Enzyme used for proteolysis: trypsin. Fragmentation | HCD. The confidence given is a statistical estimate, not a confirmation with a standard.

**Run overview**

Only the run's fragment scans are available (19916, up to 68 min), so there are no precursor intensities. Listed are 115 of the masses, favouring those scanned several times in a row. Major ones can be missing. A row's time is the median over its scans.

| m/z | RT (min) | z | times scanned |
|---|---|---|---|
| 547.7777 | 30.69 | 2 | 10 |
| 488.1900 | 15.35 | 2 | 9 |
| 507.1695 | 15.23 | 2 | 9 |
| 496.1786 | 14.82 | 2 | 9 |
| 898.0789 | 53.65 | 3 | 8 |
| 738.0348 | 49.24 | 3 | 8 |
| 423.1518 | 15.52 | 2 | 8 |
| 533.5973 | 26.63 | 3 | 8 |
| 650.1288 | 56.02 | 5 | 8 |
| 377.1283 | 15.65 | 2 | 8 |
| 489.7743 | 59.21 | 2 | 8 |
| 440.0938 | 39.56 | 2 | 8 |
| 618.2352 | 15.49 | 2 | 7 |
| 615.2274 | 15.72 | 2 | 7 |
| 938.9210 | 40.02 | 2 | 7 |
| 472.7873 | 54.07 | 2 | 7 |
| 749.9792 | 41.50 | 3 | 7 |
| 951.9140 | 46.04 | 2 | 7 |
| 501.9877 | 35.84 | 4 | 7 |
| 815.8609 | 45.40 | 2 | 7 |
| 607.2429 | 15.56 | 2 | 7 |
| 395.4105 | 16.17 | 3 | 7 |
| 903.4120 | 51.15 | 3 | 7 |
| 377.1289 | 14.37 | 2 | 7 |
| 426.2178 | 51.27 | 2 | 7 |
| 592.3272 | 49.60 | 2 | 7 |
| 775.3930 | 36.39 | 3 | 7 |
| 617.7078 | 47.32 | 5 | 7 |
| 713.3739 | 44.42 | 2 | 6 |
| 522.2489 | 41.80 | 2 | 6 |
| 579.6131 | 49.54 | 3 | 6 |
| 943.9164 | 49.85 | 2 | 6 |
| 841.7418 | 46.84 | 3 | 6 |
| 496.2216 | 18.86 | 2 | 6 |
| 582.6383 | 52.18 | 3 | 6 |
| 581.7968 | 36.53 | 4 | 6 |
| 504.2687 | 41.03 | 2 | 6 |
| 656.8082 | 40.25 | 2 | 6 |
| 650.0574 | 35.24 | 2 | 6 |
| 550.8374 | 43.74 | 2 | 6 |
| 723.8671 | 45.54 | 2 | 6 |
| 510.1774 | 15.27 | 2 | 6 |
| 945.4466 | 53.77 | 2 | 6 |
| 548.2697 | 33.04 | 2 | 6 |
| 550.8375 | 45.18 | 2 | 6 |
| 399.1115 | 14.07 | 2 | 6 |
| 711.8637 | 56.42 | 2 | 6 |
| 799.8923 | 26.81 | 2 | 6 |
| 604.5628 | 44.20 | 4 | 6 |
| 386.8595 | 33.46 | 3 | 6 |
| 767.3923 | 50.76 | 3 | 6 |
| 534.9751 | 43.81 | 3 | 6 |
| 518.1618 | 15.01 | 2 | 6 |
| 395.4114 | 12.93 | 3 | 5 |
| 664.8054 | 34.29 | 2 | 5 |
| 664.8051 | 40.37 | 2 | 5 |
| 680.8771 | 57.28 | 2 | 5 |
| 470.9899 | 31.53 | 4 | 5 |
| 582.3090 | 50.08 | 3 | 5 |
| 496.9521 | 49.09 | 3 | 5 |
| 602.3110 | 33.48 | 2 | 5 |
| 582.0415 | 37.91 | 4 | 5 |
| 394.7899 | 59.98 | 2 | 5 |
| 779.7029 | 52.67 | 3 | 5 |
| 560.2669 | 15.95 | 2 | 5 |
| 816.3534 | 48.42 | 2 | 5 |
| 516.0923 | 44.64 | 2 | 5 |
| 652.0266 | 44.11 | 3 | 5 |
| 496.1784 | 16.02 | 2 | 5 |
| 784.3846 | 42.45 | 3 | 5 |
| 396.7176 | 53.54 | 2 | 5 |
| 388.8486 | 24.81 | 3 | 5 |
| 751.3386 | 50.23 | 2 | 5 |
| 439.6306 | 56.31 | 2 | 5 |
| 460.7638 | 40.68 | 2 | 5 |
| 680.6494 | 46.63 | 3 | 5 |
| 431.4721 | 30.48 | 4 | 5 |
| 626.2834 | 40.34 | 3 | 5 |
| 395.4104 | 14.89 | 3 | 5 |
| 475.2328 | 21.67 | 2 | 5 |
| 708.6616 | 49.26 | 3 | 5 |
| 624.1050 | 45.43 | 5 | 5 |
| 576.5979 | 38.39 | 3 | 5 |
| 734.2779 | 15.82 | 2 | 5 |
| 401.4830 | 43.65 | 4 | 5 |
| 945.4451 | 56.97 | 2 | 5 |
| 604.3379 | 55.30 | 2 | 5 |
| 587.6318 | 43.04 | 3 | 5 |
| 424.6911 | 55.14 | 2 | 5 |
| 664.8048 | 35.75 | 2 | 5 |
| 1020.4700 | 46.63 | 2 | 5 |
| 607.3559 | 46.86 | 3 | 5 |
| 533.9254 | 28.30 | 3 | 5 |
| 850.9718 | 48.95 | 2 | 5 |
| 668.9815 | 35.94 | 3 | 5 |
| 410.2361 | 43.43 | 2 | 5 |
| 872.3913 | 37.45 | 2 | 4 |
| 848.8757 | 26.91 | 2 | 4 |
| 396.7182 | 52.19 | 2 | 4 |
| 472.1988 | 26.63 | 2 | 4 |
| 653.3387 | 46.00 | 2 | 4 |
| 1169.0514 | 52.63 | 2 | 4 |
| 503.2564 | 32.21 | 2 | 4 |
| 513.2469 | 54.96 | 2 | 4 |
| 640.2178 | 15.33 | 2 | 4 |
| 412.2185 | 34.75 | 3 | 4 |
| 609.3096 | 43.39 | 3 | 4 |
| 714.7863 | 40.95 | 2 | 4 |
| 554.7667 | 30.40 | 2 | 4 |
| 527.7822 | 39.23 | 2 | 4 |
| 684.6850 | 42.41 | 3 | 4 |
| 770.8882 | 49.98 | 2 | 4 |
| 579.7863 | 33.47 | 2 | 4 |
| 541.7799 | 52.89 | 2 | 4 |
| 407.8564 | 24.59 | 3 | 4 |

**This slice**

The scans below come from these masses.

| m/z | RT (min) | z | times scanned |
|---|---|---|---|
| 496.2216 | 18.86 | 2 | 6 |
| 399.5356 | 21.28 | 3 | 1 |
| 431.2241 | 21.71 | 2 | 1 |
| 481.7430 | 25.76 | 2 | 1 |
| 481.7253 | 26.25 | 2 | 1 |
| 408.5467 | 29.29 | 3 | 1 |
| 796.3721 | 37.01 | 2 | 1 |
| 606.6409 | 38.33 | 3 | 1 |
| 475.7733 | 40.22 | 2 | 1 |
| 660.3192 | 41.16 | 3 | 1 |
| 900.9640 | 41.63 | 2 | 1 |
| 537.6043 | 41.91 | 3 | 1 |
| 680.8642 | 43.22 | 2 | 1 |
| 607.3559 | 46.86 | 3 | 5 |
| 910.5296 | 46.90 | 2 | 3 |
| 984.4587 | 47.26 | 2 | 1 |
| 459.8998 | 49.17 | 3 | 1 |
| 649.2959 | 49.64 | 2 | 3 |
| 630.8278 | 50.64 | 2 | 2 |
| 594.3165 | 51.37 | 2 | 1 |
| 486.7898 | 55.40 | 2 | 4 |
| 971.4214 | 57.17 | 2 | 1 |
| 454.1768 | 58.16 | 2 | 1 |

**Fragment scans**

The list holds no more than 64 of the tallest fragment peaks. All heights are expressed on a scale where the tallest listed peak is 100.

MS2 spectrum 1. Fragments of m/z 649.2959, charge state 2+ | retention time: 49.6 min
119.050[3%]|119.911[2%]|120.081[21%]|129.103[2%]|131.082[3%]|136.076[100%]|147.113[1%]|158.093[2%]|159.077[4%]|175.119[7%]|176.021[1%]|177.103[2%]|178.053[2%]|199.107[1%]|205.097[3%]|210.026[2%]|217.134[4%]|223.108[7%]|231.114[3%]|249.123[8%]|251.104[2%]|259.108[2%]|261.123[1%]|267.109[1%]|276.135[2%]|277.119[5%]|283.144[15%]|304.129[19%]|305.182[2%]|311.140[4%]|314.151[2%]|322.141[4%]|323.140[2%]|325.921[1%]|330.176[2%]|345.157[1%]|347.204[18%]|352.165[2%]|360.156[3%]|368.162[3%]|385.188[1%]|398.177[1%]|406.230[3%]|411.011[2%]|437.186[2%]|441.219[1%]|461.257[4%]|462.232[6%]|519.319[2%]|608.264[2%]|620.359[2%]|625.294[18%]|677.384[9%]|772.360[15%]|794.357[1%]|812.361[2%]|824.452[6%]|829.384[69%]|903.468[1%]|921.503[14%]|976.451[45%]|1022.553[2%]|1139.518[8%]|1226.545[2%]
Sequences that fit:
- ASYFGFYDTAR: 99%
Fragment matches: 120.081 is imm F; 131.082 is a2; 136.076 is imm Y; 158.093 is y1-NH3; 159.077 is b2; 175.119 is y1; 177.103 is int FG-CO; 205.097 is int FG; 223.108 is int SY-CO; 251.104 is int SY; 283.144 is int YF-CO; 304.129 is b3-H2O; 311.140 is int YF; 322.141 is b3; 330.176 is y3-NH3; 347.204 is y3; 352.165 is int FGF; 368.162 is int YFG; 462.232 is y4; 608.264 is y5-NH3; 625.294 is y5; 772.360 is y6; 812.361 is y7-NH3; 829.384 is y7; 976.451 is y8; 1139.518 is y9; 1226.545 is y10

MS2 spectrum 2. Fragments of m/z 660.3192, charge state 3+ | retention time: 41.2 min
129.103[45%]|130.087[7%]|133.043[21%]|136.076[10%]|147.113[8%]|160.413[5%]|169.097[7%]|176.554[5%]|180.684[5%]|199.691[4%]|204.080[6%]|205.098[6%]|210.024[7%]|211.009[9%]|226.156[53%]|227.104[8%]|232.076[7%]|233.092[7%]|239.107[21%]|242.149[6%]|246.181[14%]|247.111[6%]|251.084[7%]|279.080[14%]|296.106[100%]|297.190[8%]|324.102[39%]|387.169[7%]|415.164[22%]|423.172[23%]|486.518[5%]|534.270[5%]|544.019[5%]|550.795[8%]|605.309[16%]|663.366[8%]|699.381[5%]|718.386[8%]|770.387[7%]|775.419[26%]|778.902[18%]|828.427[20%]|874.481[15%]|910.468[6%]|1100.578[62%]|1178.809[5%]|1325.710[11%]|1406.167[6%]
Sequences that fit:
- C(+57.02)YVC(+57.02)APKPEVGLAC(+57.02)NLK: 90%
Fragment matches: 129.103 is y1-H2O; 130.087 is y1-NH3; 133.043 is a1; 136.076 is imm Y; 147.113 is y1; 169.097 is int AP; 204.080 is int C(+57.02)A-CO; 226.156 is int PK; 227.104 is int PE; 232.076 is int C(+57.02)A; 242.149 is int GLA; 296.106 is a2; 297.190 is int APK; 324.102 is b2; 423.172 is b3; 534.270 is y4; 550.795 is y10++; 605.309 is y5; 663.366 is y12++; 718.386 is y6; 770.387 is y14-NH3++; 775.419 is y7; 778.902 is y14++; 828.427 is y15++; 874.481 is y8; 1100.578 is y10; 1325.710 is y12

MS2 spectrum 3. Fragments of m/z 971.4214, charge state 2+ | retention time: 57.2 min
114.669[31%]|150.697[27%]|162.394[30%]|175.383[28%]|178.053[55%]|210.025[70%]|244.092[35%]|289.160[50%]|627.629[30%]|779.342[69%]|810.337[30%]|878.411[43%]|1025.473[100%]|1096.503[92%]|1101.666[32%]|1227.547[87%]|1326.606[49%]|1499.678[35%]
Sequences that fit:
- AEDQGDVMAFVFNNDNR: 90%
Fragment matches: 244.092 is int DQ; 289.160 is y2; 779.342 is y6; 878.411 is y7; 1025.473 is y8; 1096.503 is y9; 1227.547 is y10; 1326.606 is y11

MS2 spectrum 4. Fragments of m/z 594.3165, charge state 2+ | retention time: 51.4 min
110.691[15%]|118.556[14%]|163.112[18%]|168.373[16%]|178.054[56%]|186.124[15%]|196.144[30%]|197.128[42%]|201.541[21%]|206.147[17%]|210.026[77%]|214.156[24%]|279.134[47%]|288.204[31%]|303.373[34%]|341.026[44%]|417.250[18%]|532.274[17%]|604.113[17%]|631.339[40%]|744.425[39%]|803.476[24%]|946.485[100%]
Sequences that fit:
- QLSDLVDEIR: 99%
Fragment matches: 214.156 is a2; 288.204 is y2; 417.250 is y3; 532.274 is y4; 631.339 is y5; 744.425 is y6; 946.485 is y8

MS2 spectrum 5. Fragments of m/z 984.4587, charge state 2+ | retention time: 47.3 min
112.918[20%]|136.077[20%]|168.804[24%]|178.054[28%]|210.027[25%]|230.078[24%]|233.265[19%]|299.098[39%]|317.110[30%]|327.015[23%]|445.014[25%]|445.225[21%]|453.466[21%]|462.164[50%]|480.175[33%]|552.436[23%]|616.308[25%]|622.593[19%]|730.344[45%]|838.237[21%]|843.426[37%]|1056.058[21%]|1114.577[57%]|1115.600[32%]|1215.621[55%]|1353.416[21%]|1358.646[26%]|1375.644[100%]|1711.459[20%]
Sequences that fit:
- DGGSYIC(+57.02)TGTLLNNGNSPK: 99%
Fragment matches: 136.077 is imm Y; 230.078 is b3; 299.098 is b4-H2O; 317.110 is b4; 462.164 is b5-H2O; 480.175 is b5; 616.308 is y6; 730.344 is y7; 843.426 is y8; 1114.577 is y11; 1215.621 is y12; 1358.646 is y13-NH3; 1375.644 is y13

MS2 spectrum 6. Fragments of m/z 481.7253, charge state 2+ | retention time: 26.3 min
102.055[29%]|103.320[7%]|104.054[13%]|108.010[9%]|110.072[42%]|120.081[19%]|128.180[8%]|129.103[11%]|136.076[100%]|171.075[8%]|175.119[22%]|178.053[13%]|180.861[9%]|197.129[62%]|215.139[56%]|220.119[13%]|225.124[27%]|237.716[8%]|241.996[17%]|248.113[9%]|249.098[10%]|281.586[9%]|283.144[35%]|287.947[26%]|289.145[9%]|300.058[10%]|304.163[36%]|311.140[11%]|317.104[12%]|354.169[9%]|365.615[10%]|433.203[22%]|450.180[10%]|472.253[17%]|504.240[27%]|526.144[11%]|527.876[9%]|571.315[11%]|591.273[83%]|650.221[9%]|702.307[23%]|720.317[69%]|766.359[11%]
Sequences that fit:
- ELESAEER: 99%
Fragment matches: 102.055 is a1; 175.119 is y1; 215.139 is a2; 225.124 is b2-H2O; 304.163 is y2; 354.169 is b3-H2O; 433.203 is y3; 504.240 is y4; 591.273 is y5; 702.307 is y6-H2O; 720.317 is y6

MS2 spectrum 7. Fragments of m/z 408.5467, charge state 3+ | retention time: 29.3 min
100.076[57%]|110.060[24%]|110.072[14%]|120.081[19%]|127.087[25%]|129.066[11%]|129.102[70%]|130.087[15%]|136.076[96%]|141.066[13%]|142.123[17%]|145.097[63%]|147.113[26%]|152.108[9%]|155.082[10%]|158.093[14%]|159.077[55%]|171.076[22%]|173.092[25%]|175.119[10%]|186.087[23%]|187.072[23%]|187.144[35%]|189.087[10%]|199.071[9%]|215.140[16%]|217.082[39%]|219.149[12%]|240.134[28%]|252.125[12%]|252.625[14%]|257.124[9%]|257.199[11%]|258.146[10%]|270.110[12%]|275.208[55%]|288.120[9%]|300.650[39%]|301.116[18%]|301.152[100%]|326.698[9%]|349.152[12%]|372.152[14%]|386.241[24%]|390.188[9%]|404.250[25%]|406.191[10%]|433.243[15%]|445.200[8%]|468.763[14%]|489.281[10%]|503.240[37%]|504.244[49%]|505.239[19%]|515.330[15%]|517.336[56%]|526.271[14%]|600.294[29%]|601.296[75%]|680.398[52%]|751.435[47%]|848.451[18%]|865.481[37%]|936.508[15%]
Sequences that fit:
- ATDANAYLEKK: 99%
Fragment matches: 129.102 is y1-H2O; 130.087 is y1-NH3; 136.076 is imm Y; 145.097 is a2; 147.113 is y1; 155.082 is b2-H2O; 173.092 is b2; 257.124 is int ANA; 257.199 is y2-H2O; 270.110 is b3-H2O; 275.208 is y2; 288.120 is b3; 301.116 is int DAN; 349.152 is int NAY; 372.152 is int DANA; 386.241 is y3-H2O; 404.250 is y3; 433.243 is y7++; 468.763 is y8++; 517.336 is y4; 526.271 is y9++; 680.398 is y5; 751.435 is y6; 848.451 is y7-NH3; 865.481 is y7; 936.508 is y8

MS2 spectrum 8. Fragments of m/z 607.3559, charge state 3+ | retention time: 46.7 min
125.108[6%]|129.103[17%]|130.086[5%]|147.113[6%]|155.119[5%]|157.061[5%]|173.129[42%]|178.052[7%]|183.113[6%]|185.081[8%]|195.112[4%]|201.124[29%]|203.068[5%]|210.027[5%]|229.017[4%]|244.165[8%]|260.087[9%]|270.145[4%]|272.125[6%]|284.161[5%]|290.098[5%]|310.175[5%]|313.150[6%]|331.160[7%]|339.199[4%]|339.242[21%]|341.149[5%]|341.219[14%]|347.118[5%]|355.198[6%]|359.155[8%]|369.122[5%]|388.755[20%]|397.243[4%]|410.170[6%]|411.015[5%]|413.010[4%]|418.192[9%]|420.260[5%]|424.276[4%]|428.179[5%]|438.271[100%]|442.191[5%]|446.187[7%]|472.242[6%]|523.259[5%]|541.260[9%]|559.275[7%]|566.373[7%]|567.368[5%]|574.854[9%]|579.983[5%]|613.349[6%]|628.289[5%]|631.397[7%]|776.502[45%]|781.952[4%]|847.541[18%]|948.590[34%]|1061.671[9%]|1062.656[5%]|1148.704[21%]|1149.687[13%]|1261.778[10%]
Sequences that fit:
- LSSDGVLSITAPLKPPPK: 99%
Fragment matches: 129.103 is y1-H2O; 130.086 is y1-NH3; 147.113 is y1; 173.129 is a2; 183.113 is b2-H2O; 195.112 is int PP; 201.124 is b2; 203.068 is int SD; 244.165 is y2; 260.087 is int SDG; 270.145 is b3-H2O; 272.125 is int DGV; 290.098 is int SSD; 339.242 is int PLK; 341.219 is y3; 347.118 is int SSDG; 359.155 is int SDGV; 388.755 is y7++; 420.260 is y4-H2O; 424.276 is y8++; 438.271 is y4; 442.191 is b5-H2O; 541.260 is b6-H2O; 559.275 is b6; 574.854 is y11++; 631.397 is y12++; 776.502 is y7; 847.541 is y8; 948.590 is y9; 1061.671 is y10; 1148.704 is y11; 1261.778 is y12

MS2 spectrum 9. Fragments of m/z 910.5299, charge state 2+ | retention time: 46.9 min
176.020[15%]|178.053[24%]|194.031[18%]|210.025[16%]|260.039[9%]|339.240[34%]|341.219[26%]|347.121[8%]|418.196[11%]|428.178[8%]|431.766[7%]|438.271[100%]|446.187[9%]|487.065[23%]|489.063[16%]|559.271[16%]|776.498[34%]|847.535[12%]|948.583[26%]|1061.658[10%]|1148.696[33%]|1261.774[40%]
The same neutral mass as scan 8, at another charge and at about the same time. The peaks in common include scan 8's y3, y4, y7, y8, y9, y10, y11 and y12.
Sequences that fit:
- LSSDGVLSITAPLKPPPK: 90%
Fragment matches: 339.240 is int PLK; 341.219 is y3; 347.121 is int SSDG; 438.271 is y4; 559.271 is b6; 776.498 is y7; 847.535 is y8; 948.583 is y9; 1061.658 is y10; 1148.696 is y11; 1261.774 is y12

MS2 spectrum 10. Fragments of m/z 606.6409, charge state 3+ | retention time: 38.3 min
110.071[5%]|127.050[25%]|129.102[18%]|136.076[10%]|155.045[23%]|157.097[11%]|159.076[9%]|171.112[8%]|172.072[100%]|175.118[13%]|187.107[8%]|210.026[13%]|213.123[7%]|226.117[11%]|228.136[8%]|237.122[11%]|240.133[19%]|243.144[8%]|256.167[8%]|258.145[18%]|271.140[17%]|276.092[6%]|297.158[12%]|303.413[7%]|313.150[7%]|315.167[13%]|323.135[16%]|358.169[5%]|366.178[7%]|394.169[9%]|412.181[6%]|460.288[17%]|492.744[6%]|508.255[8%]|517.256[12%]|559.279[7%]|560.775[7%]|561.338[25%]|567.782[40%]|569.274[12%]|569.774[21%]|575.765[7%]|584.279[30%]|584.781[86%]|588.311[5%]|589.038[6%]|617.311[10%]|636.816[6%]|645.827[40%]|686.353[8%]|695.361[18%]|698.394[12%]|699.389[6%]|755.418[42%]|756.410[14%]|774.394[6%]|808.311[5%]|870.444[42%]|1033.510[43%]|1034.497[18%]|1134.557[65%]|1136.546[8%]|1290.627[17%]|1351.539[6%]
Sequences that fit:
- GNVSAVGVTYDGHTALTR: 99%
Fragment matches: 110.071 is imm H; 129.102 is int VG-CO; 136.076 is imm Y; 155.045 is b2-NH3; 157.097 is int VG; 159.076 is int SA; 171.112 is int AV; 172.072 is b2; 175.118 is y1; 187.107 is int VS; 228.136 is int AVG; 240.133 is int VSA-H2O; 243.144 is a3; 256.167 is int VGV; 258.145 is int VSA; 271.140 is b3; 315.167 is int SAVG; 358.169 is b4; 412.181 is b5-NH3; 460.288 is y4; 508.255 is y9-H2O++; 517.256 is y9++; 561.338 is y5; 567.782 is y10++; 617.311 is y11++; 636.816 is y12-H2O++; 645.827 is y12++; 686.353 is y13-H2O++; 695.361 is y13++; 698.394 is y6; 755.418 is y7; 774.394 is y15++; 870.444 is y8; 1033.510 is y9; 1134.557 is y10

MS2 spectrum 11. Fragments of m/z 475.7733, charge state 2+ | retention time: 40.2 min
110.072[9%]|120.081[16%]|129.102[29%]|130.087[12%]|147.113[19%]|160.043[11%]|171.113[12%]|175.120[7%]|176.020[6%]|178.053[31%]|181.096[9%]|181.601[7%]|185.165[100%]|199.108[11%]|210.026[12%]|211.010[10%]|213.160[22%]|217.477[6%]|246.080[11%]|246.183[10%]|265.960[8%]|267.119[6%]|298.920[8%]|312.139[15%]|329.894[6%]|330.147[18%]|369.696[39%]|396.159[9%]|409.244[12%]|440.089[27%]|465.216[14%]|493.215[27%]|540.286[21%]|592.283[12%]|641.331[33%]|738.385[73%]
Sequences that fit:
- IVPTMYVK: 98%
Fragment matches: 129.102 is y1-H2O; 130.087 is y1-NH3; 147.113 is y1; 171.113 is int PT-CO; 181.096 is int PT-H2O; 185.165 is a2; 199.108 is int PT; 213.160 is b2; 246.183 is y2; 312.139 is int PTM-H2O; 330.147 is int PTM; 369.696 is y6++; 396.159 is int TMY; 409.244 is y3; 493.215 is int PTMY; 540.286 is y4; 592.283 is int PTMYV; 641.331 is y5; 738.385 is y6

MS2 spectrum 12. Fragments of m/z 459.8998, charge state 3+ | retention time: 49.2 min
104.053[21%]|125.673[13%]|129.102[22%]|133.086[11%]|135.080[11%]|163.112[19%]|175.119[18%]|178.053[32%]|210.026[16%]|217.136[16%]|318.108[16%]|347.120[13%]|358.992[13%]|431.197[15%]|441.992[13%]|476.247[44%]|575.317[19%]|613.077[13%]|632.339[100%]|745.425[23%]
Sequences that fit:
- MLADMAIGVETAR: 99%
Fragment matches: 104.053 is imm M; 175.119 is y1; 217.136 is a2; 431.197 is b4; 476.247 is y4; 575.317 is y5; 632.339 is y6; 745.425 is y7

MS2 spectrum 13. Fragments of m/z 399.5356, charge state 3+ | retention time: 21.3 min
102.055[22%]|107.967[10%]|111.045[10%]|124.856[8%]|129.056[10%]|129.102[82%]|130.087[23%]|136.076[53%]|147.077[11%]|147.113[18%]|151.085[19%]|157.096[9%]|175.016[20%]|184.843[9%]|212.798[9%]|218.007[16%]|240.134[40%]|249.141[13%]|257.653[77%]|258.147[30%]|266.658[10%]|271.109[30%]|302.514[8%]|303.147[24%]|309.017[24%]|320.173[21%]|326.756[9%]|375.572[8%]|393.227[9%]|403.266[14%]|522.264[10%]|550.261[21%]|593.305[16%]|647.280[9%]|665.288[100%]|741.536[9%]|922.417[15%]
Sequences that fit:
- YRTEDEKQK: 99%
Fragment matches: 102.055 is imm E; 129.102 is y1-H2O; 130.087 is y1-NH3; 136.076 is imm Y; 147.113 is y1; 257.653 is y4-H2O++; 258.147 is y2-NH3; 266.658 is y4++; 303.147 is b2-NH3; 320.173 is b2; 393.227 is a3; 403.266 is y3; 522.264 is a4; 550.261 is b4; 647.280 is b5-H2O; 665.288 is b5; 922.417 is b7

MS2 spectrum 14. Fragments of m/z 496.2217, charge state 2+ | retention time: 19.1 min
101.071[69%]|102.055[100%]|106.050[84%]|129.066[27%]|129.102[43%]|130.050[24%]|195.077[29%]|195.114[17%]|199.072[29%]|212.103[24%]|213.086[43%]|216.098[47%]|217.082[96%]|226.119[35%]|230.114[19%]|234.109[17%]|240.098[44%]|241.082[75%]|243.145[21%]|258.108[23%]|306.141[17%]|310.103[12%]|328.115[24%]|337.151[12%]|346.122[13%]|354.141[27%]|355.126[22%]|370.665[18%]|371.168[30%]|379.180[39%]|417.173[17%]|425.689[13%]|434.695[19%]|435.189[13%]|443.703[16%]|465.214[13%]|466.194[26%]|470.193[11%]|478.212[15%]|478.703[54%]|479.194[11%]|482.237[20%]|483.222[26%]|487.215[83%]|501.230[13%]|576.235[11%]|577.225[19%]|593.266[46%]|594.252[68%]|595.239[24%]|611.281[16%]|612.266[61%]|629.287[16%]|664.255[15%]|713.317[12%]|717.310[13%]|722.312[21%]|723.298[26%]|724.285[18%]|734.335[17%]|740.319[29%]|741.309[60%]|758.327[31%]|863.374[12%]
Sequences that fit:
- QENKEEQS: 98%
Fragment matches: 101.071 is a1; 102.055 is imm E; 106.050 is y1; 216.098 is y2-H2O; 217.082 is y2-NH3; 230.114 is a2; 234.109 is y2; 240.098 is b2-H2O; 241.082 is b2-NH3; 243.145 is int NK; 258.108 is b2; 306.141 is b5-H2O++; 346.122 is y3-NH3; 354.141 is b3-H2O; 355.126 is b3-NH3; 370.665 is b6-H2O++; 434.695 is b7-H2O++; 435.189 is b7-NH3++; 443.703 is b7++; 482.237 is b4-H2O; 483.222 is b4-NH3; 487.215 is parent-H2O++; 501.230 is int ENKE; 611.281 is b5-H2O; 612.266 is b5-NH3; 629.287 is b5; 717.310 is y6-NH3; 734.335 is y6; 740.319 is b6-H2O; 741.309 is b6-NH3; 758.327 is b6; 863.374 is y7

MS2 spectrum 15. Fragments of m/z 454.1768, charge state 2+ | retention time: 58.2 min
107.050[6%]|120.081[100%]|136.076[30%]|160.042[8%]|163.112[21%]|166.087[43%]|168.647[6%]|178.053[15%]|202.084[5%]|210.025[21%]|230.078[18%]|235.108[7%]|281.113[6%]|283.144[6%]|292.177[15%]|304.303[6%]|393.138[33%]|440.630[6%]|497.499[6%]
Sequences that fit:
- NDYFSDF: 90%
Fragment matches: 120.081 is imm F; 136.076 is imm Y; 166.087 is y1; 202.084 is a2; 230.078 is b2; 235.108 is int FS; 281.113 is y2; 393.138 is b3

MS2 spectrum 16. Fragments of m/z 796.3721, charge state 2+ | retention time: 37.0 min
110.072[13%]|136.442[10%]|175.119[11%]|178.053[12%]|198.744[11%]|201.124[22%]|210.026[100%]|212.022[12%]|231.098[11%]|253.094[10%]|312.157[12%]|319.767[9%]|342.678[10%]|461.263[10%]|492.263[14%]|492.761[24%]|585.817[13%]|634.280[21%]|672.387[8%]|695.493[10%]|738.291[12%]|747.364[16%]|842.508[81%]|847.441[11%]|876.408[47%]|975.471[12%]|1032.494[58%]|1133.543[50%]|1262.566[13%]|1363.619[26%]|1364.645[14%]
Sequences that fit:
- EVTETGVELSNEER: 99%
Fragment matches: 175.119 is y1; 201.124 is a2; 231.098 is int TE; 312.157 is b3-H2O; 634.280 is y5; 747.364 is y6; 876.408 is y7; 975.471 is y8; 1032.494 is y9; 1133.543 is y10; 1262.566 is y11; 1363.619 is y12

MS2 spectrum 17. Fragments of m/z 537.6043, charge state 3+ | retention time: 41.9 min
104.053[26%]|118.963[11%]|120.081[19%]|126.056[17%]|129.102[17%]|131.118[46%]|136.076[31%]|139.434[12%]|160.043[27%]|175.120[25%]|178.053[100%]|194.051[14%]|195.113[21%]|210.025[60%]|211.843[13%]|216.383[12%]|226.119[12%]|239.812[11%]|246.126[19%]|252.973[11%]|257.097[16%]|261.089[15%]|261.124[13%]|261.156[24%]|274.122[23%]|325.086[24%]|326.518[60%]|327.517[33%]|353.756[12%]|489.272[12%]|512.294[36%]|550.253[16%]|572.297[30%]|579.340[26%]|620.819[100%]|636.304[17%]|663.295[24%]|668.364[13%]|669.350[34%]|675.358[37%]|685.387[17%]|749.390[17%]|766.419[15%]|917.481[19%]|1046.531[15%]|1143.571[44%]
Sequences that fit:
- LC(+57.02)PPPEEIYSLHR: 99%
Fragment matches: 136.076 is imm Y; 175.120 is y1; 246.126 is a2; 274.122 is b2; 512.294 is y4; 550.253 is int PPPEE; 572.297 is y9++; 620.819 is y10++; 669.350 is y11++; 675.358 is y5; 917.481 is y7; 1046.531 is y8; 1143.571 is y9

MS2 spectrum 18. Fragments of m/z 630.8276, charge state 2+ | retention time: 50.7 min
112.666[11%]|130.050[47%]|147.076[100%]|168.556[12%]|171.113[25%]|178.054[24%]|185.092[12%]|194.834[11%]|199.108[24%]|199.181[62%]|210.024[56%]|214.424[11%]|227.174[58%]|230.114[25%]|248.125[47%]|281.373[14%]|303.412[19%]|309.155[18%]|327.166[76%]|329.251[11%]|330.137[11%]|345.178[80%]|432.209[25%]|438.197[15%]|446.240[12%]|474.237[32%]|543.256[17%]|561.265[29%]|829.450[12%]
Sequences that fit:
- ILEPTQFSPTQ: 99%
Fragment matches: 130.050 is y1-NH3; 147.076 is y1; 171.113 is int PT-CO; 185.092 is int SP; 199.108 is int PT; 199.181 is a2; 227.174 is b2; 230.114 is y2-H2O; 248.125 is y2; 327.166 is y3-H2O; 345.178 is y3; 432.209 is y4; 474.237 is int PTQF; 561.265 is y5-H2O; 829.450 is b7

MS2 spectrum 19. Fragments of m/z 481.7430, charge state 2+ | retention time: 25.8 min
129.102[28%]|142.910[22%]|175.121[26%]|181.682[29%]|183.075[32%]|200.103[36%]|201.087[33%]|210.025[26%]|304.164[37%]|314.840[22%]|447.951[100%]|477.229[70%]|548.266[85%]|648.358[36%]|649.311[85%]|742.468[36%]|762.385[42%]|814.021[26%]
Sequences that fit:
- EALTASNEK: 99%
Fragment matches: 129.102 is y1-H2O; 183.075 is b2-H2O; 201.087 is b2; 477.229 is y4; 548.266 is y5; 649.311 is y6; 762.385 is y7

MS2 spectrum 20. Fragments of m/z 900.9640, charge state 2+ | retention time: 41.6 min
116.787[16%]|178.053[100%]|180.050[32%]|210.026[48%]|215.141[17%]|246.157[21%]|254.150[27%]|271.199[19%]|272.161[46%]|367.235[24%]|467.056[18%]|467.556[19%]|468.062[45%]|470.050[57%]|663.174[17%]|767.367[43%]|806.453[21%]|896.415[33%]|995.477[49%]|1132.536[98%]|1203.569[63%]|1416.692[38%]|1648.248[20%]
Sequences that fit:
- GITINVAHVEYQTEAR: 99%
Fragment matches: 215.141 is int IT; 246.157 is y2; 254.150 is b3-H2O; 272.161 is b3; 367.235 is b4-H2O; 767.367 is y6; 806.453 is b8; 896.415 is y7; 995.477 is y8; 1132.536 is y9; 1203.569 is y10; 1416.692 is y12

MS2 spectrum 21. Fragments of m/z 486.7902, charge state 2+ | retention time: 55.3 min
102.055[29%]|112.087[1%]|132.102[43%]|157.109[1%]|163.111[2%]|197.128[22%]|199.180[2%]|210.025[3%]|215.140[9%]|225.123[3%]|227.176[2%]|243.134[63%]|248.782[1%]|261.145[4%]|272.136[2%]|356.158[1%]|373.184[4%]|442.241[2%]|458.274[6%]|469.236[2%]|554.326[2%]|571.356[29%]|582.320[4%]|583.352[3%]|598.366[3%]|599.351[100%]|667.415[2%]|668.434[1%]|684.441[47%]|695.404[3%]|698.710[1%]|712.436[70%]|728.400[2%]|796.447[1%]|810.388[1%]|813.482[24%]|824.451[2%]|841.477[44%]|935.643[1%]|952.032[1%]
Sequences that fit:
- RDTLLLEL: 99%
Fragment matches: 102.055 is imm E; 112.087 is imm R-NH3; 132.102 is y1; 197.128 is int TL-H2O; 199.180 is int LL-CO; 215.140 is int TL; 227.176 is int LL; 243.134 is y2-H2O; 261.145 is y2; 272.136 is b2; 356.158 is b3-NH3; 373.184 is b3; 571.356 is a5; 582.320 is b5-NH3; 599.351 is b5; 684.441 is a6; 695.404 is b6-NH3; 712.436 is b6; 813.482 is a7; 824.451 is b7-NH3; 841.477 is b7

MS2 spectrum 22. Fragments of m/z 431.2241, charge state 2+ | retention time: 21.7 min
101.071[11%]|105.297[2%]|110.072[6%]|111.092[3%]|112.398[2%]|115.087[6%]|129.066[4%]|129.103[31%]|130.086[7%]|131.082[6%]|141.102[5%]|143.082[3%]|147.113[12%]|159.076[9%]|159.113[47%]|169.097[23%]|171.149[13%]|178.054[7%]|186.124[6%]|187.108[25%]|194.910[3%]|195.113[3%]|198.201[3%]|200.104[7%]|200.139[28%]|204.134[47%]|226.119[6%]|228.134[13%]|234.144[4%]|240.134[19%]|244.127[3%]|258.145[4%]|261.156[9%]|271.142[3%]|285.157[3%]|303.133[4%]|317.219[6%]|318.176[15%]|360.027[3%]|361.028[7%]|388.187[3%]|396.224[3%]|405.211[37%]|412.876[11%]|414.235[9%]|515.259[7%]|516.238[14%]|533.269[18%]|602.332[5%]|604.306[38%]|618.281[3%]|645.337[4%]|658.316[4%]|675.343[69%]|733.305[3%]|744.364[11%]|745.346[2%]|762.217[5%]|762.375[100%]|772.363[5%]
Sequences that fit:
- VSAAQSGNK: 99%
Fragment matches: 101.071 is imm Q; 115.087 is int AA-CO; 129.103 is y1-H2O; 130.086 is y1-NH3; 131.082 is int SA-CO; 143.082 is int AA; 147.113 is y1; 159.076 is int SA; 159.113 is a2; 169.097 is b2-H2O; 187.108 is b2; 200.104 is int AQ; 240.134 is b3-H2O; 244.127 is y2-NH3; 258.145 is b3; 261.156 is y2; 271.142 is int AAQ; 318.176 is y3; 388.187 is y4-NH3; 405.211 is y4; 515.259 is y5-H2O; 516.238 is y5-NH3; 533.269 is y5; 604.306 is y6; 658.316 is y7-NH3; 675.343 is y7; 744.364 is y8-H2O; 745.346 is y8-NH3; 762.375 is y8

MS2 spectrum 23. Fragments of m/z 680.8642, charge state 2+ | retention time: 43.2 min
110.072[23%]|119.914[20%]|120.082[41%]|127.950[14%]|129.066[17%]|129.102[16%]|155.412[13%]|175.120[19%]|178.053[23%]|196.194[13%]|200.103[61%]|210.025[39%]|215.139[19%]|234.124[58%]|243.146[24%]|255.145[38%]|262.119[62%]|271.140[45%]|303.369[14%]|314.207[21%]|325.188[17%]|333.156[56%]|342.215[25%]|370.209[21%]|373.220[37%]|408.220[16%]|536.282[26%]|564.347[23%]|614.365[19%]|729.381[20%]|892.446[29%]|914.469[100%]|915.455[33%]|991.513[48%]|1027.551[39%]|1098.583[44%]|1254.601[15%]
Sequences that fit:
- AGAAVVDQIQFNK: 99%
Fragment matches: 120.082 is imm F; 129.066 is b2; 129.102 is y1-H2O; 200.103 is b3; 243.146 is y2-H2O; 271.140 is b4; 342.215 is a5; 370.209 is b5; 408.220 is y3; 536.282 is y4; 892.446 is y7; 991.513 is y8
Likely also present: NFAIGQDIQPTR/2 at m/z 680.35, with 175.120 is y1; 262.119 is b2; 333.156 is b3; 373.220 is y3; 614.365 is y5; 914.469 is y8; 1027.551 is y9; 1098.583 is y10

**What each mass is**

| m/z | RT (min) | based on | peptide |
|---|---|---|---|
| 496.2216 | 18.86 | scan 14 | QENKEEQS |
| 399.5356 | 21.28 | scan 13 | YRTEDEKQK |
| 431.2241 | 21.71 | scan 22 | VSAAQSGNK |
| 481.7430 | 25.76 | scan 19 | EALTASNEK |
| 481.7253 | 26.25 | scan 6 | ELESAEER |
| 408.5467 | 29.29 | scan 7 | ATDANAYLEKK |
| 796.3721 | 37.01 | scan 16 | EVTETGVELSNEER |
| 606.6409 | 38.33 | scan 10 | GNVSAVGVTYDGHTALTR |
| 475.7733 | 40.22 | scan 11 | IVPTMYVK |
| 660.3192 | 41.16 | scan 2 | C(+57.02)YVC(+57.02)APKPEVGLAC(+57.02)NLK |
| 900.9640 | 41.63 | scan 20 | GITINVAHVEYQTEAR |
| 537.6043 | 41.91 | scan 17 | LC(+57.02)PPPEEIYSLHR |
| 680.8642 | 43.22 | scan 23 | AGAAVVDQIQFNK |
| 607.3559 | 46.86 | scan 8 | LSSDGVLSITAPLKPPPK |
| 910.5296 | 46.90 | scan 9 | LSSDGVLSITAPLKPPPK |
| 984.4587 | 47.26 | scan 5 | DGGSYIC(+57.02)TGTLLNNGNSPK |
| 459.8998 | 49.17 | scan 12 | MLADMAIGVETAR |
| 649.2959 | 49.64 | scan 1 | ASYFGFYDTAR |
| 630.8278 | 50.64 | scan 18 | ILEPTQFSPTQ |
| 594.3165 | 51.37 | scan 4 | QLSDLVDEIR |
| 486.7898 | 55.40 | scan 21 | RDTLLLEL |
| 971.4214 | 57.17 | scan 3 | AEDQGDVMAFVFNNDNR |
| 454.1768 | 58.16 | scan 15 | NDYFSDF |